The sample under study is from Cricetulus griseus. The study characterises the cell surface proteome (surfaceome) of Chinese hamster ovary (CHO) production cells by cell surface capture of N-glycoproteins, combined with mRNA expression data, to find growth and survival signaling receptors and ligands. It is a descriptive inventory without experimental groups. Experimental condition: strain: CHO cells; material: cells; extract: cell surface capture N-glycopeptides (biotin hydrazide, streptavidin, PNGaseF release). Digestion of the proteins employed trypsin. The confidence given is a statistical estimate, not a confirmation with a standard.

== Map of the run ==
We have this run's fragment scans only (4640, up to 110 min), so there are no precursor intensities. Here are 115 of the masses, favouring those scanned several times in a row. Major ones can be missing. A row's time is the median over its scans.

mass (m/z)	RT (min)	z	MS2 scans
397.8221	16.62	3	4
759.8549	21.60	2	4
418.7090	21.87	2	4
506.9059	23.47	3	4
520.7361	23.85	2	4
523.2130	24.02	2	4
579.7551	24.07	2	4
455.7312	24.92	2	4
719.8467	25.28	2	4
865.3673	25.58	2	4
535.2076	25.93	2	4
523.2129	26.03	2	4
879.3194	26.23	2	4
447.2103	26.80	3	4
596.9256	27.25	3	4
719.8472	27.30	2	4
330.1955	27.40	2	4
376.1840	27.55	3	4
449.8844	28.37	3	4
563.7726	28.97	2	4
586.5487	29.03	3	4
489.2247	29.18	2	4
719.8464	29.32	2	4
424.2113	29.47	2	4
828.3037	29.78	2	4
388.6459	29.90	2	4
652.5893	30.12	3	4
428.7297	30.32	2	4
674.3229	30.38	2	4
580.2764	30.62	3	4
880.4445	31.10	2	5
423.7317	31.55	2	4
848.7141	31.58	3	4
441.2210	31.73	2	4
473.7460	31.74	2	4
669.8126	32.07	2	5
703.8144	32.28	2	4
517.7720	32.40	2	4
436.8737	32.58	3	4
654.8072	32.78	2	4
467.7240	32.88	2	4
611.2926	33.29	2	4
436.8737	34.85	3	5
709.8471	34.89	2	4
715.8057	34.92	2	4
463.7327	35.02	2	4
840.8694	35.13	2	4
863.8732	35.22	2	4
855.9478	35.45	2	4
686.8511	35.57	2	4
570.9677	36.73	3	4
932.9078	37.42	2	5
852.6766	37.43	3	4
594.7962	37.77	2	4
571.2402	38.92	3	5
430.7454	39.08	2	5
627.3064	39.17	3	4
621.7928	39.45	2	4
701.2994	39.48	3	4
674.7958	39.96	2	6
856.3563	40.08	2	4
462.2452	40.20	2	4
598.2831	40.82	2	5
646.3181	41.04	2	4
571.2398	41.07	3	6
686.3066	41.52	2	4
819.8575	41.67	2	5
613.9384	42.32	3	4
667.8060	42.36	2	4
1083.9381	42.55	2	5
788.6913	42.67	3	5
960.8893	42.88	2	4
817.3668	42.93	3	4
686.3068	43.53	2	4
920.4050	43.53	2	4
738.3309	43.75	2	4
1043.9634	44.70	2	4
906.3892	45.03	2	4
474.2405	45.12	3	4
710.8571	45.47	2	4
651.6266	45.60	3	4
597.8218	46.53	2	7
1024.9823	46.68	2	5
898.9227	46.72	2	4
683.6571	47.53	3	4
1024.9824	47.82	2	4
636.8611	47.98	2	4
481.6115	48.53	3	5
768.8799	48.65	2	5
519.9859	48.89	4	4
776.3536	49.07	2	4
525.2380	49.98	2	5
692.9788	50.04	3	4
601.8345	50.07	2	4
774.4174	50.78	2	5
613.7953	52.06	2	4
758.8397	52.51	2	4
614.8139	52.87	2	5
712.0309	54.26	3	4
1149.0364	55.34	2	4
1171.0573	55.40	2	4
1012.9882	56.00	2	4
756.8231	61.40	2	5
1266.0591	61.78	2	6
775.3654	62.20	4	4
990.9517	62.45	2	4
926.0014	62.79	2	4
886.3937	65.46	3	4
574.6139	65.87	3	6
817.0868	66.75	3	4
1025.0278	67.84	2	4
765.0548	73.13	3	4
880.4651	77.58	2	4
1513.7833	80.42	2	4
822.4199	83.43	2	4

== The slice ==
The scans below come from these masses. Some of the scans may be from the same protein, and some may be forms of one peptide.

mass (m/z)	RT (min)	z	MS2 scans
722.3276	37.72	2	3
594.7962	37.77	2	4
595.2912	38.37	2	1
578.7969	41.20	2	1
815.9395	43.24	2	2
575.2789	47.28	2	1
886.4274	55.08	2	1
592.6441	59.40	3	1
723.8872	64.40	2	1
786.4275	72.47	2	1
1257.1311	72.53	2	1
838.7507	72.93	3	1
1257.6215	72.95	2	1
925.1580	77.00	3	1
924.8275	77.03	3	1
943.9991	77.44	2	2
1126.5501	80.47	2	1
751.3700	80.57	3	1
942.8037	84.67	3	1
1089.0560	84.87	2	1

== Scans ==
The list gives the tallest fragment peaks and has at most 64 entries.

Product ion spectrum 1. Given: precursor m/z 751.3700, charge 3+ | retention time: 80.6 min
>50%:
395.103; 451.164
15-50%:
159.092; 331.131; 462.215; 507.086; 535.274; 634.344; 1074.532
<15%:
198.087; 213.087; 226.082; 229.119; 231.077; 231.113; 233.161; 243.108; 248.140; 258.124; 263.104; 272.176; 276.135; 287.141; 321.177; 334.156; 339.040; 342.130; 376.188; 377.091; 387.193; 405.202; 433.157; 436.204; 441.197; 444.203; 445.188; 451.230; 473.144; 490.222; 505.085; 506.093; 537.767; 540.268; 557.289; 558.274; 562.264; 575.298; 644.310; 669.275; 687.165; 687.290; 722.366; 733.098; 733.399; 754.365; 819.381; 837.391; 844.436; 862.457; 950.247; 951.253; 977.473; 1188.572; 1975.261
Fragment matches:
321.177  y(3) +SSK
436.204  y(4) +N[+0.9840]
535.274  y(5) +V
634.344  y(6) +V
733.399  y(7) +V
862.457  y(8) +E
977.473  y(9) +D
1074.532  y(10) +P
537.767  y(10)++
1188.572  y(11) +N
276.135  b(2) +QF
462.215  b(3) +W
575.298  b(4) +I
722.366  b(5) +F
837.391  b(6) +D
844.436  y(8)-H2O
258.124  b(2)-H2O
444.203  b(3)-H2O
445.188  b(3)-NH3
557.289  b(4)-H2O
558.274  b(4)-NH3
819.381  b(6)-H2O
248.140  a(2)
213.087  internal PD
229.119  internal EV
243.108  internal QN
263.104  internal FD
334.156  internal FW
342.130  internal PDE
376.188  internal IFD
441.197  internal PDEV
540.268  internal PDEVV
562.264  internal WIFD
159.092  imm. W
Suggested sequence: QFWIFDVQNPDEVVVN[+0.9840]SSK - confident, 99%

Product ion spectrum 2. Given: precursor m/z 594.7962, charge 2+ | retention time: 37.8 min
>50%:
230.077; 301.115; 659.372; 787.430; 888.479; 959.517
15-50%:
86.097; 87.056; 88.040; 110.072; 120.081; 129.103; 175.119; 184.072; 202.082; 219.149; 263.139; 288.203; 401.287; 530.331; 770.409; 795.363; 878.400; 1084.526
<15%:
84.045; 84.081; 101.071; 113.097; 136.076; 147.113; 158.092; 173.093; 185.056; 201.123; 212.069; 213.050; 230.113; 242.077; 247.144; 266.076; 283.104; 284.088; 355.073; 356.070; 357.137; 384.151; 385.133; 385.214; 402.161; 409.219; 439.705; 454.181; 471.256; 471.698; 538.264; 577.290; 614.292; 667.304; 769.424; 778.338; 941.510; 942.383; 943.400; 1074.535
Fragment matches:
175.119  y(1) +R
288.203  y(2) +L
401.287  y(3) +I
530.331  y(4) +E
659.372  y(5) +E
787.430  y(6) +Q
888.479  y(7) +T
959.517  y(8) +A
230.077  b(2) +N[+0.9840]N
301.115  b(3) +A
402.161  b(4) +T
158.092  y(1)-NH3
769.424  y(6)-H2O
770.409  y(6)-NH3
385.214  y(6)-H2O++
941.510  y(8)-H2O
471.256  y(8)-H2O++
212.069  b(2)-H2O
213.050  b(2)-NH3
283.104  b(3)-H2O
284.088  b(3)-NH3
384.151  b(4)-H2O
385.133  b(4)-NH3
88.040  a(1)
202.082  a(2)
173.093  internal AT
230.113  internal TQ
84.045  imm. E-H2O
86.097  imm. L/I
87.056  imm. N
101.071  imm. Q
Suggested sequence: N[+0.9840]NATQEEILR - possible, 50%; else NN[+0.9840]ATQEEILR - possible, 50%
Same sequence; the site is what is uncertain.

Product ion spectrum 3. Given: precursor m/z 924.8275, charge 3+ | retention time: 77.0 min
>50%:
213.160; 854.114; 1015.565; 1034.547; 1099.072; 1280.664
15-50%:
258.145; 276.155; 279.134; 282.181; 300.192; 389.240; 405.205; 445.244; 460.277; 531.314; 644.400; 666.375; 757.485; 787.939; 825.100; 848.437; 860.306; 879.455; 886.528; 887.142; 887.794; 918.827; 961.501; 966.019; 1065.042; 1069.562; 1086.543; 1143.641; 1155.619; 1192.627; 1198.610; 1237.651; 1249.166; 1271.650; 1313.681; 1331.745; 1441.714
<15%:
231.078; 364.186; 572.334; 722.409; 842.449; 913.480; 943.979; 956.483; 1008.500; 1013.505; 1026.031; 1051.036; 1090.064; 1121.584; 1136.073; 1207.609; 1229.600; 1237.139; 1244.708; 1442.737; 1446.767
Fragment matches:
276.155  y(2) +EK
389.240  y(3) +L
460.277  y(4) +A
531.314  y(5) +A
644.400  y(6) +L
757.485  y(7) +I
886.528  y(8) +E
1015.565  y(9) +E
572.334  y(10)++ +K
1244.708  y(11) +T
1331.745  y(12) +S
666.375  y(12)++
1446.767  y(13) +N[+0.9840]
787.939  y(14)++ +K
966.019  y(17)++ +NLE
1034.547  y(18)++ +H
1099.072  y(19)++ +E
1155.619  y(20)++ +L
1237.139  y(21)++ +Y
825.100  y(21)+++
1280.664  y(22)++ +S
854.114  y(22)+++
213.160  b(2) +LV
300.192  b(3) +S
842.449  b(7)
956.483  b(8) +N
1069.562  b(9) +L
1198.610  b(10) +E
879.455  b(15)++
943.979  b(16)++ +E
1008.500  b(17)++ +E
1065.042  b(18)++ +I
1121.584  b(19)++ +L
1192.627  b(21)++ +AA
1249.166  b(22)++ +L
1313.681  b(23)++ +E
258.145  y(2)-H2O
1026.031  y(18)-NH3++
1090.064  y(19)-H2O++
1271.650  y(22)-H2O++
282.181  b(3)-H2O
445.244  b(4)-H2O
918.827  precursor-H2O+++
364.186  internal SYL
1237.651  y(21)++ 13C
Suggested sequence: LVSYLEHNLEKN[+0.9840]STKEEILAALEK - confident, 99%

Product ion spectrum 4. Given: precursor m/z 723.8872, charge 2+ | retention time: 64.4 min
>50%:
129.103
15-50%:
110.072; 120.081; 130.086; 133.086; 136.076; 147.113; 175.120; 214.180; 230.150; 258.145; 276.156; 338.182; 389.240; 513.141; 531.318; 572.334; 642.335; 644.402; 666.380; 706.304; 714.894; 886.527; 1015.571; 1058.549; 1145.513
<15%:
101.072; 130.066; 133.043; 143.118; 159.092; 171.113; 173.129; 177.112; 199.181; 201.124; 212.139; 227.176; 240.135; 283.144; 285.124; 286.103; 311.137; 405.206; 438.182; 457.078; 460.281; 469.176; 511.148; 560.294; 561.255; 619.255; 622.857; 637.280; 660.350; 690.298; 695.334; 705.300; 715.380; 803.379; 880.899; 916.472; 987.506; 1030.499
Compared with scan 3, the neutral mass is about 1325.70 Da lighter. The peaks in common include scan 3's y(3), y(4), y(5), y(6), y(8), y(9), y(10)++ and y(12)++.
Fragment matches:
147.113  y(1) +K
276.156  y(2) +E
389.240  y(3) +L
460.281  y(4) +A
531.318  y(5) +A
644.402  y(6) +L
886.527  y(8) +EI
1015.571  y(9) +E
572.334  y(10)++ +K
622.857  y(11)++ +T
666.380  y(12)++ +S
561.255  b(5)
690.298  b(6) +E
803.379  b(7) +I
916.472  b(8) +L
987.506  b(9) +A
1058.549  b(10) +A
129.103  y(1)-H2O
130.086  y(1)-NH3
258.145  y(2)-H2O
286.103  b(3)-H2O
642.335  b(12)-NH3++
714.894  precursor-H2O++
715.380  precursor-NH3++
Suggested sequence: N[+0.9840]STKEEILAALEK - confident, 99%

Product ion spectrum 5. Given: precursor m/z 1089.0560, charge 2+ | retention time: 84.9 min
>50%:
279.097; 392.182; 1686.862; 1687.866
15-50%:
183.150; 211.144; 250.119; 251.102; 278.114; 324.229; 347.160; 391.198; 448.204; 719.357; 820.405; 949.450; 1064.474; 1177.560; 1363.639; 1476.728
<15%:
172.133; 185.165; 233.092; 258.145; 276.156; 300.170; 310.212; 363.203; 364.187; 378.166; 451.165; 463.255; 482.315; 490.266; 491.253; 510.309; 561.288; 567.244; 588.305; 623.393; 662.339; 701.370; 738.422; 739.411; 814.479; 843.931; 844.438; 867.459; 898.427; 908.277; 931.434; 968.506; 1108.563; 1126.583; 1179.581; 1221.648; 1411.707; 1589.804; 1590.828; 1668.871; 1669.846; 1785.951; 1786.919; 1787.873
Fragment matches:
276.156  y(2) +EK
448.204  y(4) +GD
561.288  y(5) +I
662.339  y(6) +T
719.357  y(7) +G
820.405  y(8) +T
949.450  y(9) +E
1064.474  y(10) +N[+0.9840]
1177.560  y(11) +L
1363.639  y(12) +W
1476.728  y(13) +L
1589.804  y(14) +I
1686.862  y(15) +P
843.931  y(15)++
1785.951  y(16) +V
279.097  b(2) +N[+0.9840]Y
392.182  b(3) +I
491.253  b(4) +V
588.305  b(5) +P
814.479  b(7) +IL
1786.919  b(16)
258.145  y(2)-H2O
931.434  y(9)-H2O
1668.871  y(15)-H2O
1669.846  y(15)-NH3
251.102  a(2)
364.187  a(3)
463.255  a(4)
183.150  internal PI-CO
211.144  internal PI
300.170  internal LW
310.212  internal IVP
324.229  internal PIL
510.309  internal PILW
623.393  internal PILWL
738.422  internal PILWLN[+0.9840]
844.438  y(15)++ 13C
1687.866  y(15) 13C
Suggested sequence: N[+0.9840]YIVPILWLN[+0.9840]ETGTIGDEK - probable, 90%

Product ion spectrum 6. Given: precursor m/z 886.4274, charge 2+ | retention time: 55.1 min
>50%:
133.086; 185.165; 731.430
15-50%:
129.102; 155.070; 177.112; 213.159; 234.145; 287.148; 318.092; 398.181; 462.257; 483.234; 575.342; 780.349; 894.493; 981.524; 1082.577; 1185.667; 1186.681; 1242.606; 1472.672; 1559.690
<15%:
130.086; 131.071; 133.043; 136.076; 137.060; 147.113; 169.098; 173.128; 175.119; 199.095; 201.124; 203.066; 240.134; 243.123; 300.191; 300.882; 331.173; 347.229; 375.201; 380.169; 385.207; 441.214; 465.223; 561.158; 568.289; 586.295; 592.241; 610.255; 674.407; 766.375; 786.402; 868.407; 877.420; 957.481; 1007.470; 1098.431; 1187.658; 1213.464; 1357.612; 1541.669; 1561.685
Fragment matches:
147.113  y(1) +K
234.145  y(2) +S
347.229  y(3) +I
462.257  y(4) +D
575.342  y(5) +L
674.407  y(6) +V
731.430  y(7) +G
894.493  y(8) +Y
981.524  y(9) +S
1082.577  y(10) +T
1357.612  y(12) +NC[+58.0055]
1472.672  y(13) +N[+0.9840]
1559.690  y(14) +S
780.349  y(14)++
213.159  b(2) +VI
300.191  b(3) +S
1098.431  b(10)
129.102  y(1)-H2O
130.086  y(1)-NH3
1541.669  y(14)-H2O
185.165  a(2)
877.420  precursor-H2O++
173.128  internal IS-CO
201.124  internal IS
203.066  internal SN[+0.9840]
385.207  internal GVLD
136.076  imm. Y
Suggested sequence: VISN[+0.9840]NC[+58.0055]TSYGVLDISK - probable, 85%; else anything else - unlikely, 15%

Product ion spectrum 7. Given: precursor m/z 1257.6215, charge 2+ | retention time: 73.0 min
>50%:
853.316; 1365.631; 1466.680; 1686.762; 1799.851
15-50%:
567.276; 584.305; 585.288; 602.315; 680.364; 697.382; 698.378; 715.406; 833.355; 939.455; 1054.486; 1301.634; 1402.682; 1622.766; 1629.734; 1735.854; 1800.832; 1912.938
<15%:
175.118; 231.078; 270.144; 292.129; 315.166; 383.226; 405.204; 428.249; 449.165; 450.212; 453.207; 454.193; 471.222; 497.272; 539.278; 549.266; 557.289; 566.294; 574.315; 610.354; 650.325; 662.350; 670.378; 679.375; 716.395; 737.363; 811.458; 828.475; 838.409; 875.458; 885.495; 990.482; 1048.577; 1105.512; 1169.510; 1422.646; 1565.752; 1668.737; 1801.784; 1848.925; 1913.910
Fragment matches:
175.118  y(1) +R
450.212  y(3) +M[+15.9949]Q
650.325  y(5) +SI
737.363  y(6) +S
838.409  y(7) +T
939.455  y(8) +T
1054.486  y(9) +N[+0.9840]
1169.510  y(10) +N[+0.9840]
1365.631  y(12) +PV
1466.680  y(13) +T
1629.734  y(14) +Y
1686.762  y(15) +G
1799.851  y(16) +L
1912.938  y(17) +I
602.315  b(6)
715.406  b(7) +I
828.475  b(8) +L
885.495  b(9) +G
1048.577  b(10) +Y
875.458  y(8)-CH4SO
990.482  y(9)-CH4SO
1105.512  y(10)-CH4SO
1301.634  y(12)-CH4SO
1402.682  y(13)-CH4SO
1565.752  y(14)-CH4SO
1622.766  y(15)-CH4SO
1668.737  y(15)-H2O
1735.854  y(16)-CH4SO
1848.925  y(17)-CH4SO
270.144  b(3)-H2O
471.222  b(5)-H2O
584.305  b(6)-H2O
585.288  b(6)-NH3
697.382  b(7)-H2O
698.378  b(7)-NH3
811.458  b(8)-NH3
574.315  a(6)
315.166  internal LSN
428.249  internal LSNL
Suggested sequence: SSLSNLILGYTPVN[+0.9840]N[+0.9840]TTSSIM[+15.9949]QR - confident, 99%

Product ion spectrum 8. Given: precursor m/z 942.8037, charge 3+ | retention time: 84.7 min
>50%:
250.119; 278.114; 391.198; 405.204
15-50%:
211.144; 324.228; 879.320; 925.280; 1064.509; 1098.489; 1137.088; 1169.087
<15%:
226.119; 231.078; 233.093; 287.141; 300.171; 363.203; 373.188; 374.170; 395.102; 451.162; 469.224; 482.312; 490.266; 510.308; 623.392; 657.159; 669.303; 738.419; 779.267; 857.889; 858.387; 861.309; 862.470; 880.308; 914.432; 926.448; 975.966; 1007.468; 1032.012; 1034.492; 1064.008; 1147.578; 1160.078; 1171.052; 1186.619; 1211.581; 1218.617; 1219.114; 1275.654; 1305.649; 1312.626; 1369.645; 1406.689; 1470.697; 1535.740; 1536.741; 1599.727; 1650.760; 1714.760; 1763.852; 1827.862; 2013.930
Fragment matches:
469.224  y(3) +M[+15.9949]FR
669.303  y(5) +AE
926.448  y(7) +EK
1098.489  y(9) +GD
1211.581  y(10) +I
1312.626  y(11) +T
1369.645  y(12) +G
1470.697  y(13) +T
1599.727  y(14) +E
1714.760  y(15) +N[+0.9840]
857.889  y(15)++
1827.862  y(16) +L
914.432  y(16)++
2013.930  y(17) +W
1007.468  y(17)++
1064.008  y(18)++ +L
1169.087  y(20)++ +PI
1218.617  y(21)++ +V
278.114  b(2) +NY
391.198  b(3) +I
490.266  b(4) +V
1034.492  y(9)-CH4SO
1147.578  y(10)-CH4SO
1305.649  y(12)-CH4SO
1406.689  y(13)-CH4SO
1535.740  y(14)-CH4SO
1650.760  y(15)-CH4SO
1763.852  y(16)-CH4SO
1032.012  y(18)-CH4SO++
1160.078  y(20)-H2O++
1186.619  y(21)-CH4SO++
373.188  b(3)-H2O
374.170  b(3)-NH3
250.119  a(2)
363.203  a(3)
211.144  internal PI
300.171  internal LW
324.228  internal PIL
510.308  internal PILW
623.392  internal PILWL
738.419  internal PILWLN[+0.9840]
858.387  y(15)++ 13C
1064.509  y(18)++ 13C
1219.114  y(21)++ 13C
1536.741  y(14)-CH4SO 13C
Suggested sequence: NYIVPILWLN[+0.9840]ETGTIGDEKAEM[+15.9949]FR - confident, 98%

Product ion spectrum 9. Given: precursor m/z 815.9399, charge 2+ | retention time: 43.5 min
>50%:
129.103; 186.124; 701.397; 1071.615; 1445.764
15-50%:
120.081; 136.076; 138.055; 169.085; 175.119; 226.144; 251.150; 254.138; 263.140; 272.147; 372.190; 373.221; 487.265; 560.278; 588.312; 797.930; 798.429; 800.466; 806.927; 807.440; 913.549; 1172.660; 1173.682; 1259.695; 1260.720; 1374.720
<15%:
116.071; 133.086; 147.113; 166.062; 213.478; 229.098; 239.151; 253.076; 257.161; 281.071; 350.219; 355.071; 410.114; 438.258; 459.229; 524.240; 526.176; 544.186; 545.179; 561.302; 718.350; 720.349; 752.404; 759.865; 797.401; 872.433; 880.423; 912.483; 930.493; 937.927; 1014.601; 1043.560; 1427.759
Fragment matches:
175.119  y(1) +R
373.221  y(3) +PT
487.265  y(4) +N
588.312  y(5) +T
701.397  y(6) +I
800.466  y(7) +V
913.549  y(8) +L
1014.601  y(9) +T
1071.615  y(10) +G
1172.660  y(11) +T
1259.695  y(12) +S
1374.720  y(13) +N[+0.9840]
1445.764  y(14) +A
186.124  b(2) +GK
257.161  b(3) +A
372.190  b(4) +N[+0.9840]
560.278  b(6) +ST
718.350  b(8) +GT
930.493  b(10) +LV
1043.560  b(11) +I
1427.759  y(14)-H2O
239.151  b(3)-H2O
912.483  b(10)-H2O
806.927  precursor-H2O++
807.440  precursor-NH3++
Suggested sequence: GKAN[+0.9840]STGTLVITNPTR - confident, 99%

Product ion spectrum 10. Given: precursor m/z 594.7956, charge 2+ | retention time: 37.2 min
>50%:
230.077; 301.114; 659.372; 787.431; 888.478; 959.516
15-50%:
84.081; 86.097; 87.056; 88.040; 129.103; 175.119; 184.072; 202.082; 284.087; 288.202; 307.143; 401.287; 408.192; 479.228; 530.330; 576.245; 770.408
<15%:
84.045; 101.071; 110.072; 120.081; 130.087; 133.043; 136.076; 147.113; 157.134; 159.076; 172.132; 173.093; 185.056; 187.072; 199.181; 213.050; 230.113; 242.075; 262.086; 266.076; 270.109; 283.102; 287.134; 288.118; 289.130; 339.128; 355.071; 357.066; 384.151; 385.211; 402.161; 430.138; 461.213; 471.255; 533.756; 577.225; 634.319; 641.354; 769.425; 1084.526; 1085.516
Fragment matches:
175.119  y(1) +R
288.202  y(2) +L
401.287  y(3) +I
530.330  y(4) +E
659.372  y(5) +E
787.431  y(6) +Q
888.478  y(7) +T
959.516  y(8) +A
230.077  b(2) +N[+0.9840]N
301.114  b(3) +A
402.161  b(4) +T
769.425  y(6)-H2O
770.408  y(6)-NH3
385.211  y(6)-H2O++
471.255  y(8)-H2O++
213.050  b(2)-NH3
283.102  b(3)-H2O
284.087  b(3)-NH3
384.151  b(4)-H2O
88.040  a(1)
202.082  a(2)
173.093  internal AT
230.113  internal TQ
287.134  internal NAT
84.045  imm. E-H2O
86.097  imm. L/I
87.056  imm. N
101.071  imm. Q
Suggested sequence: N[+0.9840]NATQEEILR - likely, 75%; else NN[+0.9840]ATQEEILR - unlikely, 25%
Same sequence; the site is what is uncertain.

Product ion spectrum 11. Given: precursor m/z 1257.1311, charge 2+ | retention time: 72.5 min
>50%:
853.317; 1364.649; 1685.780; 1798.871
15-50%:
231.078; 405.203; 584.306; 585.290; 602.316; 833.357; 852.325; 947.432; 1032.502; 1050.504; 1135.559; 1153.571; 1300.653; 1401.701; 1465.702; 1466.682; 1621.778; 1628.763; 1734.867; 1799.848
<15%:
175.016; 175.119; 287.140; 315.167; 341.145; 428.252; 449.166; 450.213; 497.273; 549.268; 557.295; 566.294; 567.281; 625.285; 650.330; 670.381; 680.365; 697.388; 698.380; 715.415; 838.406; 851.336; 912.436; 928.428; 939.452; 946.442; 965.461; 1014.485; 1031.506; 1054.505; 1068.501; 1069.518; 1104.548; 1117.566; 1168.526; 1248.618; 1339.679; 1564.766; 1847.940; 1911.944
Relative to scan 7, this peptide measures about 0.98 Da lighter. Recurring here: scan 7's b(6), y(1), y(3), y(5), y(7) and y(8). Moved by the same mass: that scan's y(10) to 1168.526, y(12) to 1364.649, y(13) to 1465.702, y(14) to 1628.763, y(15) to 1685.780.
Fragment matches:
175.119  y(1) +R
450.213  y(3) +M[+15.9949]Q
650.330  y(5) +SI
838.406  y(7) +TS
939.452  y(8) +T
1168.526  y(10) +NN[+0.9840]
1364.649  y(12) +PV
1465.702  y(13) +T
1628.763  y(14) +Y
1685.780  y(15) +G
1798.871  y(16) +L
1911.944  y(17) +I
602.316  b(6)
1300.653  y(12)-CH4SO
1401.701  y(13)-CH4SO
1564.766  y(14)-CH4SO
1621.778  y(15)-CH4SO
1734.867  y(16)-CH4SO
1847.940  y(17)-CH4SO
1104.548  y(20)-H2O++
584.306  b(6)-H2O
585.290  b(6)-NH3
697.388  b(7)-H2O
698.380  b(7)-NH3
1248.618  precursor-NH3++
315.167  internal LSN
428.252  internal LSNL
Suggested sequence: SSLSNLILGYTPVNN[+0.9840]TTSSIM[+15.9949]QR - likely, 75%; else SSLSNLILGYTPVN[+0.9840]NTTSSIM[+15.9949]QR - unlikely, 25%
Same sequence; the site is what is uncertain.

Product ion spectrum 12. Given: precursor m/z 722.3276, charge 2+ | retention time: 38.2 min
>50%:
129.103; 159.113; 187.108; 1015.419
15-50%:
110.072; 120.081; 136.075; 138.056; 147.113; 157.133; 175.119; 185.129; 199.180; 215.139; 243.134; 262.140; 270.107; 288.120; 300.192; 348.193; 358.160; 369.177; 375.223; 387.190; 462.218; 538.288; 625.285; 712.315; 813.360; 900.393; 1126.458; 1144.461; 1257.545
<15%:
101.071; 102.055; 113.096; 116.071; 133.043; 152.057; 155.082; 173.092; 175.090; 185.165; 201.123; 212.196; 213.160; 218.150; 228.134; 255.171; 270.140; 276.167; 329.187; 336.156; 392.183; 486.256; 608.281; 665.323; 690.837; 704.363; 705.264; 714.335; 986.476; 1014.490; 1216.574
Fragment matches:
147.113  y(1) +K
218.150  y(2) +A
462.218  y(4) +DE
625.285  y(5) +Y
712.315  y(6) +S
813.360  y(7) +T
900.393  y(8) +S
1015.419  y(9) +N[+0.9840]
1144.461  y(10) +E
1257.545  y(11) +L
187.108  b(2) +SV
300.192  b(3) +L
129.103  y(1)-H2O
201.123  y(2)-NH3
1126.458  y(10)-H2O
714.335  b(7)-H2O
159.113  a(2)
185.165  internal VL-CO
213.160  internal VL
215.139  internal LE-CO
243.134  internal LE
358.160  internal LEN[+0.9840]
102.055  imm. E
136.075  imm. Y
Suggested sequence: SVLEN[+0.9840]STSYDEAK - confident, 99%

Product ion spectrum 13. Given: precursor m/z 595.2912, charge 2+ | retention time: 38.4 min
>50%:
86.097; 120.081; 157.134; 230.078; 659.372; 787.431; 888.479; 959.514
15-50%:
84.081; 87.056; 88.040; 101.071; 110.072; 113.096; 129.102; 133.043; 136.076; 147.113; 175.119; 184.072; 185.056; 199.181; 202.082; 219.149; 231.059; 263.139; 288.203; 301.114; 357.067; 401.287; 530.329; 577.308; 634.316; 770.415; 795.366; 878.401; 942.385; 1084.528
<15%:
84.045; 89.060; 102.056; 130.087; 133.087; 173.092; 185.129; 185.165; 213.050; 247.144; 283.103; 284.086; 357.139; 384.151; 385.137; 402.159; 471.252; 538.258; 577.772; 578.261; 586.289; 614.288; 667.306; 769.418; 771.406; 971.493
Fragment matches:
175.119  y(1) +R
288.203  y(2) +L
401.287  y(3) +I
530.329  y(4) +E
659.372  y(5) +E
787.431  y(6) +Q
888.479  y(7) +T
959.514  y(8) +A
230.078  b(2) +N[+0.9840]N
301.114  b(3) +A
402.159  b(4) +T
769.418  y(6)-H2O
471.252  y(8)-H2O++
213.050  b(2)-NH3
283.103  b(3)-H2O
284.086  b(3)-NH3
384.151  b(4)-H2O
385.137  b(4)-NH3
88.040  a(1)
202.082  a(2)
173.092  internal AT
84.045  imm. E-H2O
86.097  imm. L/I
87.056  imm. N
101.071  imm. Q
102.056  imm. E
770.415  y(6)-H2O 13C
Suggested sequence: N[+0.9840]NATQEEILR at M+1 - possible, 50%; else NN[+0.9840]ATQEEILR at M+1 - possible, 40%

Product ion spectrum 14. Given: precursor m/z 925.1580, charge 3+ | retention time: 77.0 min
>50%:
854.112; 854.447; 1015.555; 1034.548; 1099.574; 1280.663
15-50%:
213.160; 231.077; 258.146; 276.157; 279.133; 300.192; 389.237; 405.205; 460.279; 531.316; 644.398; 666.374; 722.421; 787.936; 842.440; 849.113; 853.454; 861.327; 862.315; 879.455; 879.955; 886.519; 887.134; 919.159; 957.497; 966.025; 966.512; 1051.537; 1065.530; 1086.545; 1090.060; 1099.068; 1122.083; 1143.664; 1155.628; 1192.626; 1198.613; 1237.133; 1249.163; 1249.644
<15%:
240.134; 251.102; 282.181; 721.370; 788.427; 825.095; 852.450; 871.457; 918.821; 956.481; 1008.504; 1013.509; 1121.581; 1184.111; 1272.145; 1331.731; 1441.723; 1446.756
Fragment matches:
276.157  y(2) +EK
389.237  y(3) +L
460.279  y(4) +A
531.316  y(5) +A
644.398  y(6) +L
886.519  y(8) +EI
1015.555  y(9) +E
1143.664  y(10) +K
1331.731  y(12) +ST
666.374  y(12)++
1446.756  y(13) +N[+0.9840]
787.936  y(14)++ +K
852.450  y(15)++ +E
966.025  y(17)++ +NL
1034.548  y(18)++ +H
1099.068  y(19)++ +E
1155.628  y(20)++ +L
1237.133  y(21)++ +Y
825.095  y(21)+++
1280.663  y(22)++ +S
854.112  y(22)+++
887.134  y(23)+++ +V
213.160  b(2) +LV
300.192  b(3) +S
842.440  b(7)
956.481  b(8) +N
1198.613  b(10) +LE
1441.723  b(12) +KN[+0.9840]
721.370  b(12)++
879.455  b(15)++ +STK
1008.504  b(17)++ +EE
1121.581  b(19)++ +IL
1192.626  b(21)++ +AA
1249.163  b(22)++ +L
258.146  y(2)-H2O
957.497  y(17)-NH3++
1090.060  y(19)-H2O++
1272.145  y(22)-NH3++
282.181  b(3)-H2O
1184.111  b(21)-NH3++
918.821  precursor-H2O+++
919.159  precursor-NH3+++
251.102  internal SY
854.447  y(22)+++ 13C
879.955  b(15)++ 13C
1099.574  y(19)++ 13C
1122.083  b(19)++ 13C
Suggested sequence: LVSYLEHNLEKN[+0.9840]STKEEILAALEK at M+1 - probable, 90%

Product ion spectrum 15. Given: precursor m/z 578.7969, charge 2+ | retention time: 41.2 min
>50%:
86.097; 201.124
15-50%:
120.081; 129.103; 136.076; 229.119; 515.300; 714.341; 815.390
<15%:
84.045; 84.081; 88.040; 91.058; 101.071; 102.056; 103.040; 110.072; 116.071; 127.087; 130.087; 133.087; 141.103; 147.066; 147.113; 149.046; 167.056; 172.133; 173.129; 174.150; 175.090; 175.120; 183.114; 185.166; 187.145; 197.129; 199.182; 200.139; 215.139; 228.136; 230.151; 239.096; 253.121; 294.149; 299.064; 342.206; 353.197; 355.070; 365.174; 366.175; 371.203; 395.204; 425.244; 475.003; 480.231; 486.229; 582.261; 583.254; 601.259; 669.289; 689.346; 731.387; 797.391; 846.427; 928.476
Fragment matches:
147.113  y(1) +K
371.203  y(3) +HS
486.229  y(4) +N[+0.9840]
601.259  y(5) +D
714.341  y(6) +I
815.390  y(7) +T
928.476  y(8) +I
229.119  b(2) +DL
342.206  b(3) +I
129.103  y(1)-H2O
130.087  y(1)-NH3
353.197  y(3)-H2O
583.254  y(5)-H2O
425.244  b(4)-H2O
88.040  a(1)
201.124  a(2)
187.145  internal IT-CO
197.129  internal IT-H2O
215.139  internal IT
84.081  imm. K-NH3
86.097  imm. L/I
110.072  imm. H
Suggested sequence: DLITIDN[+0.9840]HSK - confident, 99%

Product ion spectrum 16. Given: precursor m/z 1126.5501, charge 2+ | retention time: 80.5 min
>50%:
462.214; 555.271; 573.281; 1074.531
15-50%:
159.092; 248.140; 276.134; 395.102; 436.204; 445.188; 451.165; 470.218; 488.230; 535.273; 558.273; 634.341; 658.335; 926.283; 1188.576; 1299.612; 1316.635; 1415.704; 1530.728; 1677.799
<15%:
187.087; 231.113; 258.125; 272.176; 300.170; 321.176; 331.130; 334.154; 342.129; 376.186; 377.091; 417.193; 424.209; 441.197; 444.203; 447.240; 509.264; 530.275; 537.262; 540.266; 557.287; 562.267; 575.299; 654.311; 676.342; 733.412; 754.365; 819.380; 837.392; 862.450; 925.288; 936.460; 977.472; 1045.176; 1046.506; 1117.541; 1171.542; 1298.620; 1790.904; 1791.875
The same neutral mass as scan 1, in a different charge state and at about the same time. The peaks in common include scan 1's y(4), y(5), y(6), y(7), y(8), y(9), y(10) and y(11).
Fragment matches:
321.176  y(3) +SSK
436.204  y(4) +N[+0.9840]
535.273  y(5) +V
634.341  y(6) +V
733.412  y(7) +V
862.450  y(8) +E
977.472  y(9) +D
1074.531  y(10) +P
1188.576  y(11) +N
1316.635  y(12) +Q
1415.704  y(13) +V
1530.728  y(14) +D
1677.799  y(15) +F
276.134  b(2) +QF
462.214  b(3) +W
575.299  b(4) +I
837.392  b(6) +FD
936.460  b(7) +V
1171.542  y(11)-NH3
1298.620  y(12)-H2O
1299.612  y(12)-NH3
258.125  b(2)-H2O
444.203  b(3)-H2O
445.188  b(3)-NH3
557.287  b(4)-H2O
558.273  b(4)-NH3
819.380  b(6)-H2O
1046.506  b(8)-H2O
248.140  a(2)
1117.541  precursor-H2O++
272.176  internal WI-CO
300.170  internal WI
334.154  internal FW
342.129  internal PDE
376.186  internal IFD
441.197  internal PDEV
447.240  internal FWI
540.266  internal PDEVV
562.267  internal WIFD
159.092  imm. W
Suggested sequence: QFWIFDVQNPDEVVVN[+0.9840]SSK - confident, 99%

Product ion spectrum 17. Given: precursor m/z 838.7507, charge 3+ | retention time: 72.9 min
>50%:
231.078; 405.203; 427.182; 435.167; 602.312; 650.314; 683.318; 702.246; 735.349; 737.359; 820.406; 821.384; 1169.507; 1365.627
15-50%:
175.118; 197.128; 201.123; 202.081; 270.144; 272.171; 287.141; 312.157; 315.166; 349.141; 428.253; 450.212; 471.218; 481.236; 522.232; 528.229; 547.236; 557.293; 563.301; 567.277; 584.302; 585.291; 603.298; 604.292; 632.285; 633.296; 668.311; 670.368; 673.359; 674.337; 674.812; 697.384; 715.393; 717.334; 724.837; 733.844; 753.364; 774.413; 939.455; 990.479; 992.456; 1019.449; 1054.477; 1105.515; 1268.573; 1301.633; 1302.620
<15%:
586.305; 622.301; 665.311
Same neutral mass as scan 7, at another charge and at about the same time. Recurring here: scan 7's b(7), y(1), y(3), y(6), y(8), y(9), y(10) and y(12).
Fragment matches:
175.118  y(1) +R
450.212  y(3) +M[+15.9949]Q
563.301  y(4) +I
737.359  y(6) +SS
939.455  y(8) +TT
1054.477  y(9) +N[+0.9840]
1169.507  y(10) +N[+0.9840]
1268.573  y(11) +V
1365.627  y(12) +P
683.318  y(12)++
733.844  y(13)++ +T
602.312  b(6)
715.393  b(7) +I
633.296  y(5)-NH3
673.359  y(6)-CH4SO
774.413  y(7)-CH4SO
821.384  y(7)-NH3
990.479  y(9)-CH4SO
1105.515  y(10)-CH4SO
1301.633  y(12)-CH4SO
724.837  y(13)-H2O++
270.144  b(3)-H2O
471.218  b(5)-H2O
584.302  b(6)-H2O
585.291  b(6)-NH3
697.384  b(7)-H2O
197.128  internal PV
201.123  internal SL
202.081  internal SN
312.157  internal PVN[+0.9840]
315.166  internal LSN
427.182  internal PVN[+0.9840]N[+0.9840]
428.253  internal LSNL
528.229  internal PVN[+0.9840]N[+0.9840]T
Suggested sequence: SSLSNLILGYTPVN[+0.9840]N[+0.9840]TTSSIM[+15.9949]QR - confident, 99%

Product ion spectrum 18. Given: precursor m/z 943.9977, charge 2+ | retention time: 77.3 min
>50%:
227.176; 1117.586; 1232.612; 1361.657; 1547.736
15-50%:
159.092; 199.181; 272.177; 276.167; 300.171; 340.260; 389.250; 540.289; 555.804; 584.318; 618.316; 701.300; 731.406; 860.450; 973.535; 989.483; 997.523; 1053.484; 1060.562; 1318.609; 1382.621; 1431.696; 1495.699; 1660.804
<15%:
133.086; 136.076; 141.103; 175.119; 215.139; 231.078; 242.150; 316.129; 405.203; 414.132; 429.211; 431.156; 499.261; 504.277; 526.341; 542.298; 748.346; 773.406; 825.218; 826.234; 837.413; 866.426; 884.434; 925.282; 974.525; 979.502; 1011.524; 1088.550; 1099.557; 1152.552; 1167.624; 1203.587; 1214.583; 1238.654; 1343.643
Fragment matches:
175.119  y(1) +R
276.167  y(2) +T
389.250  y(3) +I
504.277  y(4) +N[+0.9840]
618.316  y(5) +N
731.406  y(6) +I
860.450  y(7) +E
973.535  y(8) +L
1060.562  y(9) +S
1117.586  y(10) +G
1232.612  y(11) +D
1361.657  y(12) +E
1547.736  y(13) +W
1660.804  y(14) +I
227.176  b(2) +IL
340.260  b(3) +I
526.341  b(4) +W
1343.643  y(12)-H2O
199.181  a(2)
215.139  internal IT
272.177  internal IW-CO
300.171  internal IW
316.129  internal WE
429.211  internal IWE
431.156  internal WED
542.298  internal LIWE
159.092  imm. W
Suggested sequence: ILIWEDGSLEINN[+0.9840]ITR - confident, 98%

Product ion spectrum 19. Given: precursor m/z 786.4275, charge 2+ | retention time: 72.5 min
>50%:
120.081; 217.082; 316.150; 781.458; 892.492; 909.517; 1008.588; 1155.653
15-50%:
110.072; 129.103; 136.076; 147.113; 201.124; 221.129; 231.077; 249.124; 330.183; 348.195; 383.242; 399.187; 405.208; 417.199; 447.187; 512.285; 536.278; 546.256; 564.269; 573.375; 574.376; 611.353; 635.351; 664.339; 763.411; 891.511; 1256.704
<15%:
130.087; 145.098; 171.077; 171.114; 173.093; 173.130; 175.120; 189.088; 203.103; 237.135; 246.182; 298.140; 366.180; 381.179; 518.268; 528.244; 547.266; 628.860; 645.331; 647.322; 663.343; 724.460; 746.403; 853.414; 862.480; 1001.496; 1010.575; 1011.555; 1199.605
Fragment matches:
147.113  y(1) +K
246.182  y(2) +V
383.242  y(3) +H
512.285  y(4) +E
611.353  y(5) +V
781.458  y(7) +GL
909.517  y(8) +Q
1008.588  y(9) +V
1155.653  y(10) +F
1256.704  y(11) +T
628.860  y(11)++
217.082  b(2) +TN[+0.9840]
316.150  b(3) +V
417.199  b(4) +T
564.269  b(5) +F
663.343  b(6) +V
129.103  y(1)-H2O
130.087  y(1)-NH3
891.511  y(8)-H2O
892.492  y(8)-NH3
298.140  b(3)-H2O
399.187  b(4)-H2O
546.256  b(5)-H2O
645.331  b(6)-H2O
189.088  a(2)
171.114  internal GL
173.130  internal VT-CO
201.124  internal VT
221.129  internal TF-CO
237.135  internal HV
249.124  internal TF
330.183  internal VTF-H2O
348.195  internal VTF
366.180  internal VEH
110.072  imm. H
120.081  imm. F
Suggested sequence: TN[+0.9840]VTFVQGLVEHVK - confident, 98%

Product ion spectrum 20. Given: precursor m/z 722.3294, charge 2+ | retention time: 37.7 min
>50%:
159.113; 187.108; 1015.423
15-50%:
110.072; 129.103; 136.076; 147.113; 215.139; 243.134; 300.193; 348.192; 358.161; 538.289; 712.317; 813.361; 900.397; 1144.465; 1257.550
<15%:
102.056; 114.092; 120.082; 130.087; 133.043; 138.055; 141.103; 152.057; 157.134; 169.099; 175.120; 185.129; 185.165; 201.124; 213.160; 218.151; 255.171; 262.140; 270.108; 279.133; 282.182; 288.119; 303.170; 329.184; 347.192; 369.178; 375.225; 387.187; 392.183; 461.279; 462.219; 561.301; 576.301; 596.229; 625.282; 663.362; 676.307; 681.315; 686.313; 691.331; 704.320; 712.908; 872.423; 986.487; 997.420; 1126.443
The same precursor as scan 12. Recurring here: scan 12's y(4), y(5), y(6), y(7), y(8), y(9), y(10) and y(11).
Fragment matches:
147.113  y(1) +K
218.151  y(2) +A
347.192  y(3) +E
462.219  y(4) +D
625.282  y(5) +Y
712.317  y(6) +S
813.361  y(7) +T
900.397  y(8) +S
1015.423  y(9) +N[+0.9840]
1144.465  y(10) +E
1257.550  y(11) +L
187.108  b(2) +SV
300.193  b(3) +L
129.103  y(1)-H2O
130.087  y(1)-NH3
201.124  y(2)-NH3
329.184  y(3)-H2O
997.420  y(9)-H2O
1126.443  y(10)-H2O
169.099  b(2)-H2O
282.182  b(3)-H2O
159.113  a(2)
185.165  internal VL-CO
213.160  internal VL
215.139  internal LE-CO
243.134  internal LE
358.161  internal LEN[+0.9840]
102.056  imm. E
136.076  imm. Y
Suggested sequence: SVLEN[+0.9840]STSYDEAK - confident, 99%

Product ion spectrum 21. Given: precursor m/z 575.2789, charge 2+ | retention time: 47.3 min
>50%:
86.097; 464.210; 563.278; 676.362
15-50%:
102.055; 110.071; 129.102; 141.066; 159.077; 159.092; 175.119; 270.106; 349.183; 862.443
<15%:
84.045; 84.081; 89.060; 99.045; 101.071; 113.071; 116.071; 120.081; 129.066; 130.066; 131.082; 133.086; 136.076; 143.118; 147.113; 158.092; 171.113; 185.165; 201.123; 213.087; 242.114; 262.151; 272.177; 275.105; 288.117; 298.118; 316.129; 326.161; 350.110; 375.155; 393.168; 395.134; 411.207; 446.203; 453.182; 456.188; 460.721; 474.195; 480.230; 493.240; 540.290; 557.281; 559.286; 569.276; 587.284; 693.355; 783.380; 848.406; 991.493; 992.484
Fragment matches:
175.119  y(1) +R
262.151  y(2) +S
349.183  y(3) +S
464.210  y(4) +N[+0.9840]
563.278  y(5) +V
676.362  y(6) +L
862.443  y(7) +W
991.493  y(8) +E
159.077  b(2) +GT
288.117  b(3) +E
474.195  b(4) +W
587.284  b(5) +L
158.092  y(1)-NH3
446.203  y(4)-H2O
141.066  b(2)-H2O
270.106  b(3)-H2O
456.188  b(4)-H2O
569.276  b(5)-H2O
131.082  a(2)
559.286  a(5)
298.118  internal EW-H2O
316.129  internal EW
84.045  imm. E-H2O
86.097  imm. L/I
102.055  imm. E
159.092  imm. W
Suggested sequence: GTEWLVN[+0.9840]SSR - confident, 99%

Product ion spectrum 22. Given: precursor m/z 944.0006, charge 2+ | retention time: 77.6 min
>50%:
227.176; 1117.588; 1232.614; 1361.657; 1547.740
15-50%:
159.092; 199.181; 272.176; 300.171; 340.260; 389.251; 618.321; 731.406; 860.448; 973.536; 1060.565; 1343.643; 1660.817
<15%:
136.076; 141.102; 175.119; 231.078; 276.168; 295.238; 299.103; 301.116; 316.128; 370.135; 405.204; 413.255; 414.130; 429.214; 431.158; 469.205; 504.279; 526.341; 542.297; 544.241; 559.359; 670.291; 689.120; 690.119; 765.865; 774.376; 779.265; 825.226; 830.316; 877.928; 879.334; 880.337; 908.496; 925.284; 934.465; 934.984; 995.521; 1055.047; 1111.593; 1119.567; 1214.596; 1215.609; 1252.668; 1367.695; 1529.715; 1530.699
The same precursor as scan 18 and at about the same time. Recurring here: scan 18's y(7), y(8), y(9), y(10), y(11), y(12), y(13) and y(14).
Fragment matches:
175.119  y(1) +R
276.168  y(2) +T
389.251  y(3) +I
504.279  y(4) +N[+0.9840]
618.321  y(5) +N
731.406  y(6) +I
860.448  y(7) +E
973.536  y(8) +L
1060.565  y(9) +S
1117.588  y(10) +G
1232.614  y(11) +D
1361.657  y(12) +E
1547.740  y(13) +W
774.376  y(13)++
1660.817  y(14) +I
227.176  b(2) +IL
340.260  b(3) +I
526.341  b(4) +W
1214.596  y(11)-H2O
1343.643  y(12)-H2O
1529.715  y(13)-H2O
1530.699  y(13)-NH3
765.865  y(13)-NH3++
199.181  a(2)
272.176  internal IW-CO
300.171  internal IW
316.128  internal WE
413.255  internal LIW
429.214  internal IWE
431.158  internal WED
542.297  internal LIWE
544.241  internal IWED
159.092  imm. W
1215.609  y(11)-H2O 13C
Suggested sequence: ILIWEDGSLEINN[+0.9840]ITR - confident, 98%

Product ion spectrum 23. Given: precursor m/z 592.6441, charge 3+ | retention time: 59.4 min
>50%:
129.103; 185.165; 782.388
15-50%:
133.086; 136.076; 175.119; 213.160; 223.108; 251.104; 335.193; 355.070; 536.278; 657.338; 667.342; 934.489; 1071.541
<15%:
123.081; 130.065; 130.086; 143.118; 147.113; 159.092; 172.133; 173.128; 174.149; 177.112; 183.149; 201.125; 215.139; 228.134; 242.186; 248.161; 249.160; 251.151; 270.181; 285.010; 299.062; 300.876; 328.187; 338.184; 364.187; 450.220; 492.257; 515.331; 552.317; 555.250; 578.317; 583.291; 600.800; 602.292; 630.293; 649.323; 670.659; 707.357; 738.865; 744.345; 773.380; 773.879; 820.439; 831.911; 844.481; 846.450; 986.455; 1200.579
Compared with scan 3, the neutral mass is about 996.55 Da lighter. The peaks in common include that scan's b(2). Shifted by that mass, divided by the ion's charge: that scan's y(11) to 248.161 (y(2) here), y(12) to 335.193 (y(3) here), y(13) to 450.220 (y(4) here), y(18)++ to 536.278 (y(9)++ here), y(19)++ to 600.800 (y(10)++ here).
Fragment matches:
147.113  y(1) +K
248.161  y(2) +T
335.193  y(3) +S
450.220  y(4) +N[+0.9840]
578.317  y(5) +K
707.357  y(6) +E
820.439  y(7) +L
934.489  y(8) +N
1071.541  y(9) +H
536.278  y(9)++
1200.579  y(10) +E
600.800  y(10)++
657.338  y(11)++ +L
738.865  y(12)++ +Y
782.388  y(13)++ +S
831.911  y(14)++ +V
213.160  b(2) +LV
129.103  y(1)-H2O
130.086  y(1)-NH3
159.092  y(3)-H2O++
773.380  y(13)-H2O++
773.879  y(13)-NH3++
185.165  a(2)
223.108  internal SY-CO
228.134  internal NL
251.104  internal SY
364.187  internal SYL
136.076  imm. Y
Suggested sequence: LVSYLEHNLEKN[+0.9840]STK - confident, 99%

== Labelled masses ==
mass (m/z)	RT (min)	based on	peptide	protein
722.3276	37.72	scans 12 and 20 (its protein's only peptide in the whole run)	SVLEN[+0.9840]STSYDEAK	Asah1 (rests on one peptide)
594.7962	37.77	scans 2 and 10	N[+0.9840]NATQEEILR (site uncertain)	Psap
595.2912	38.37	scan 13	N[+0.9840]NATQEEILR at M+1 (uncertain)	Psap
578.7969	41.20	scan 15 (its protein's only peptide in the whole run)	DLITIDN[+0.9840]HSK	C3ar1 (rests on one peptide)
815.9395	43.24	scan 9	GKAN[+0.9840]STGTLVITNPTR	Contactin-1 (A0A8C2MZW9)
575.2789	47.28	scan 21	GTEWLVN[+0.9840]SSR	Contactin-1 (A0A8C2MZW9)
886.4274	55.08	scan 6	VISN[+0.9840]NC[+58.0055]TSYGVLDISK	Cd36
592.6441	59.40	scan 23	LVSYLEHNLEKN[+0.9840]STK	Psap
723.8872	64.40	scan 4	N[+0.9840]STKEEILAALEK	Psap
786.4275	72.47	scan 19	TN[+0.9840]VTFVQGLVEHVK	Psap
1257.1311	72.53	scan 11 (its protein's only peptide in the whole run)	SSLSNLILGYTPVNN[+0.9840]TTSSIM[+15.9949]QR (site uncertain)	Abca5 (rests on one peptide)
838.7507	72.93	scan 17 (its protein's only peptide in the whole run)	SSLSNLILGYTPVN[+0.9840]N[+0.9840]TTSSIM[+15.9949]QR	Abca5 (rests on one peptide)
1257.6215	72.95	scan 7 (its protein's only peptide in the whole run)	SSLSNLILGYTPVN[+0.9840]N[+0.9840]TTSSIM[+15.9949]QR	Abca5 (rests on one peptide)
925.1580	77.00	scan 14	LVSYLEHNLEKN[+0.9840]STKEEILAALEK at M+1	Psap
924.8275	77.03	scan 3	LVSYLEHNLEKN[+0.9840]STKEEILAALEK	Psap
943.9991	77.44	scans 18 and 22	ILIWEDGSLEINN[+0.9840]ITR	Contactin-1 (A0A8C2MZW9)
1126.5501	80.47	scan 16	QFWIFDVQNPDEVVVN[+0.9840]SSK	Cd36
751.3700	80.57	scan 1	QFWIFDVQNPDEVVVN[+0.9840]SSK	Cd36
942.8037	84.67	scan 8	NYIVPILWLN[+0.9840]ETGTIGDEKAEM[+15.9949]FR	Cd36
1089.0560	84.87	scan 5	N[+0.9840]YIVPILWLN[+0.9840]ETGTIGDEK	Cd36

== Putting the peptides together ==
- Scans 1, 5, 6, 8 and 16: 4 peptides of Platelet glycoprotein 4 (Cd36, A0A061IQI3). These scans cover residues 64-82, 317-332 and 408-431 of its 472 residues.
- Scans 2, 3, 4, 10, 13, 14, 19 and 23: 5 peptides of Prosaposin (Psap, A0A9J7J6G5). These scans cover residues 79-88, 214-227 and 421-444 of its 530 residues.
- Scans 9, 18, 21 and 22: 3 peptides of Contactin-1 (LOC100759179, A0A8C2MZW9). These scans cover residues 451-476 and 491-506 of its 1020 residues.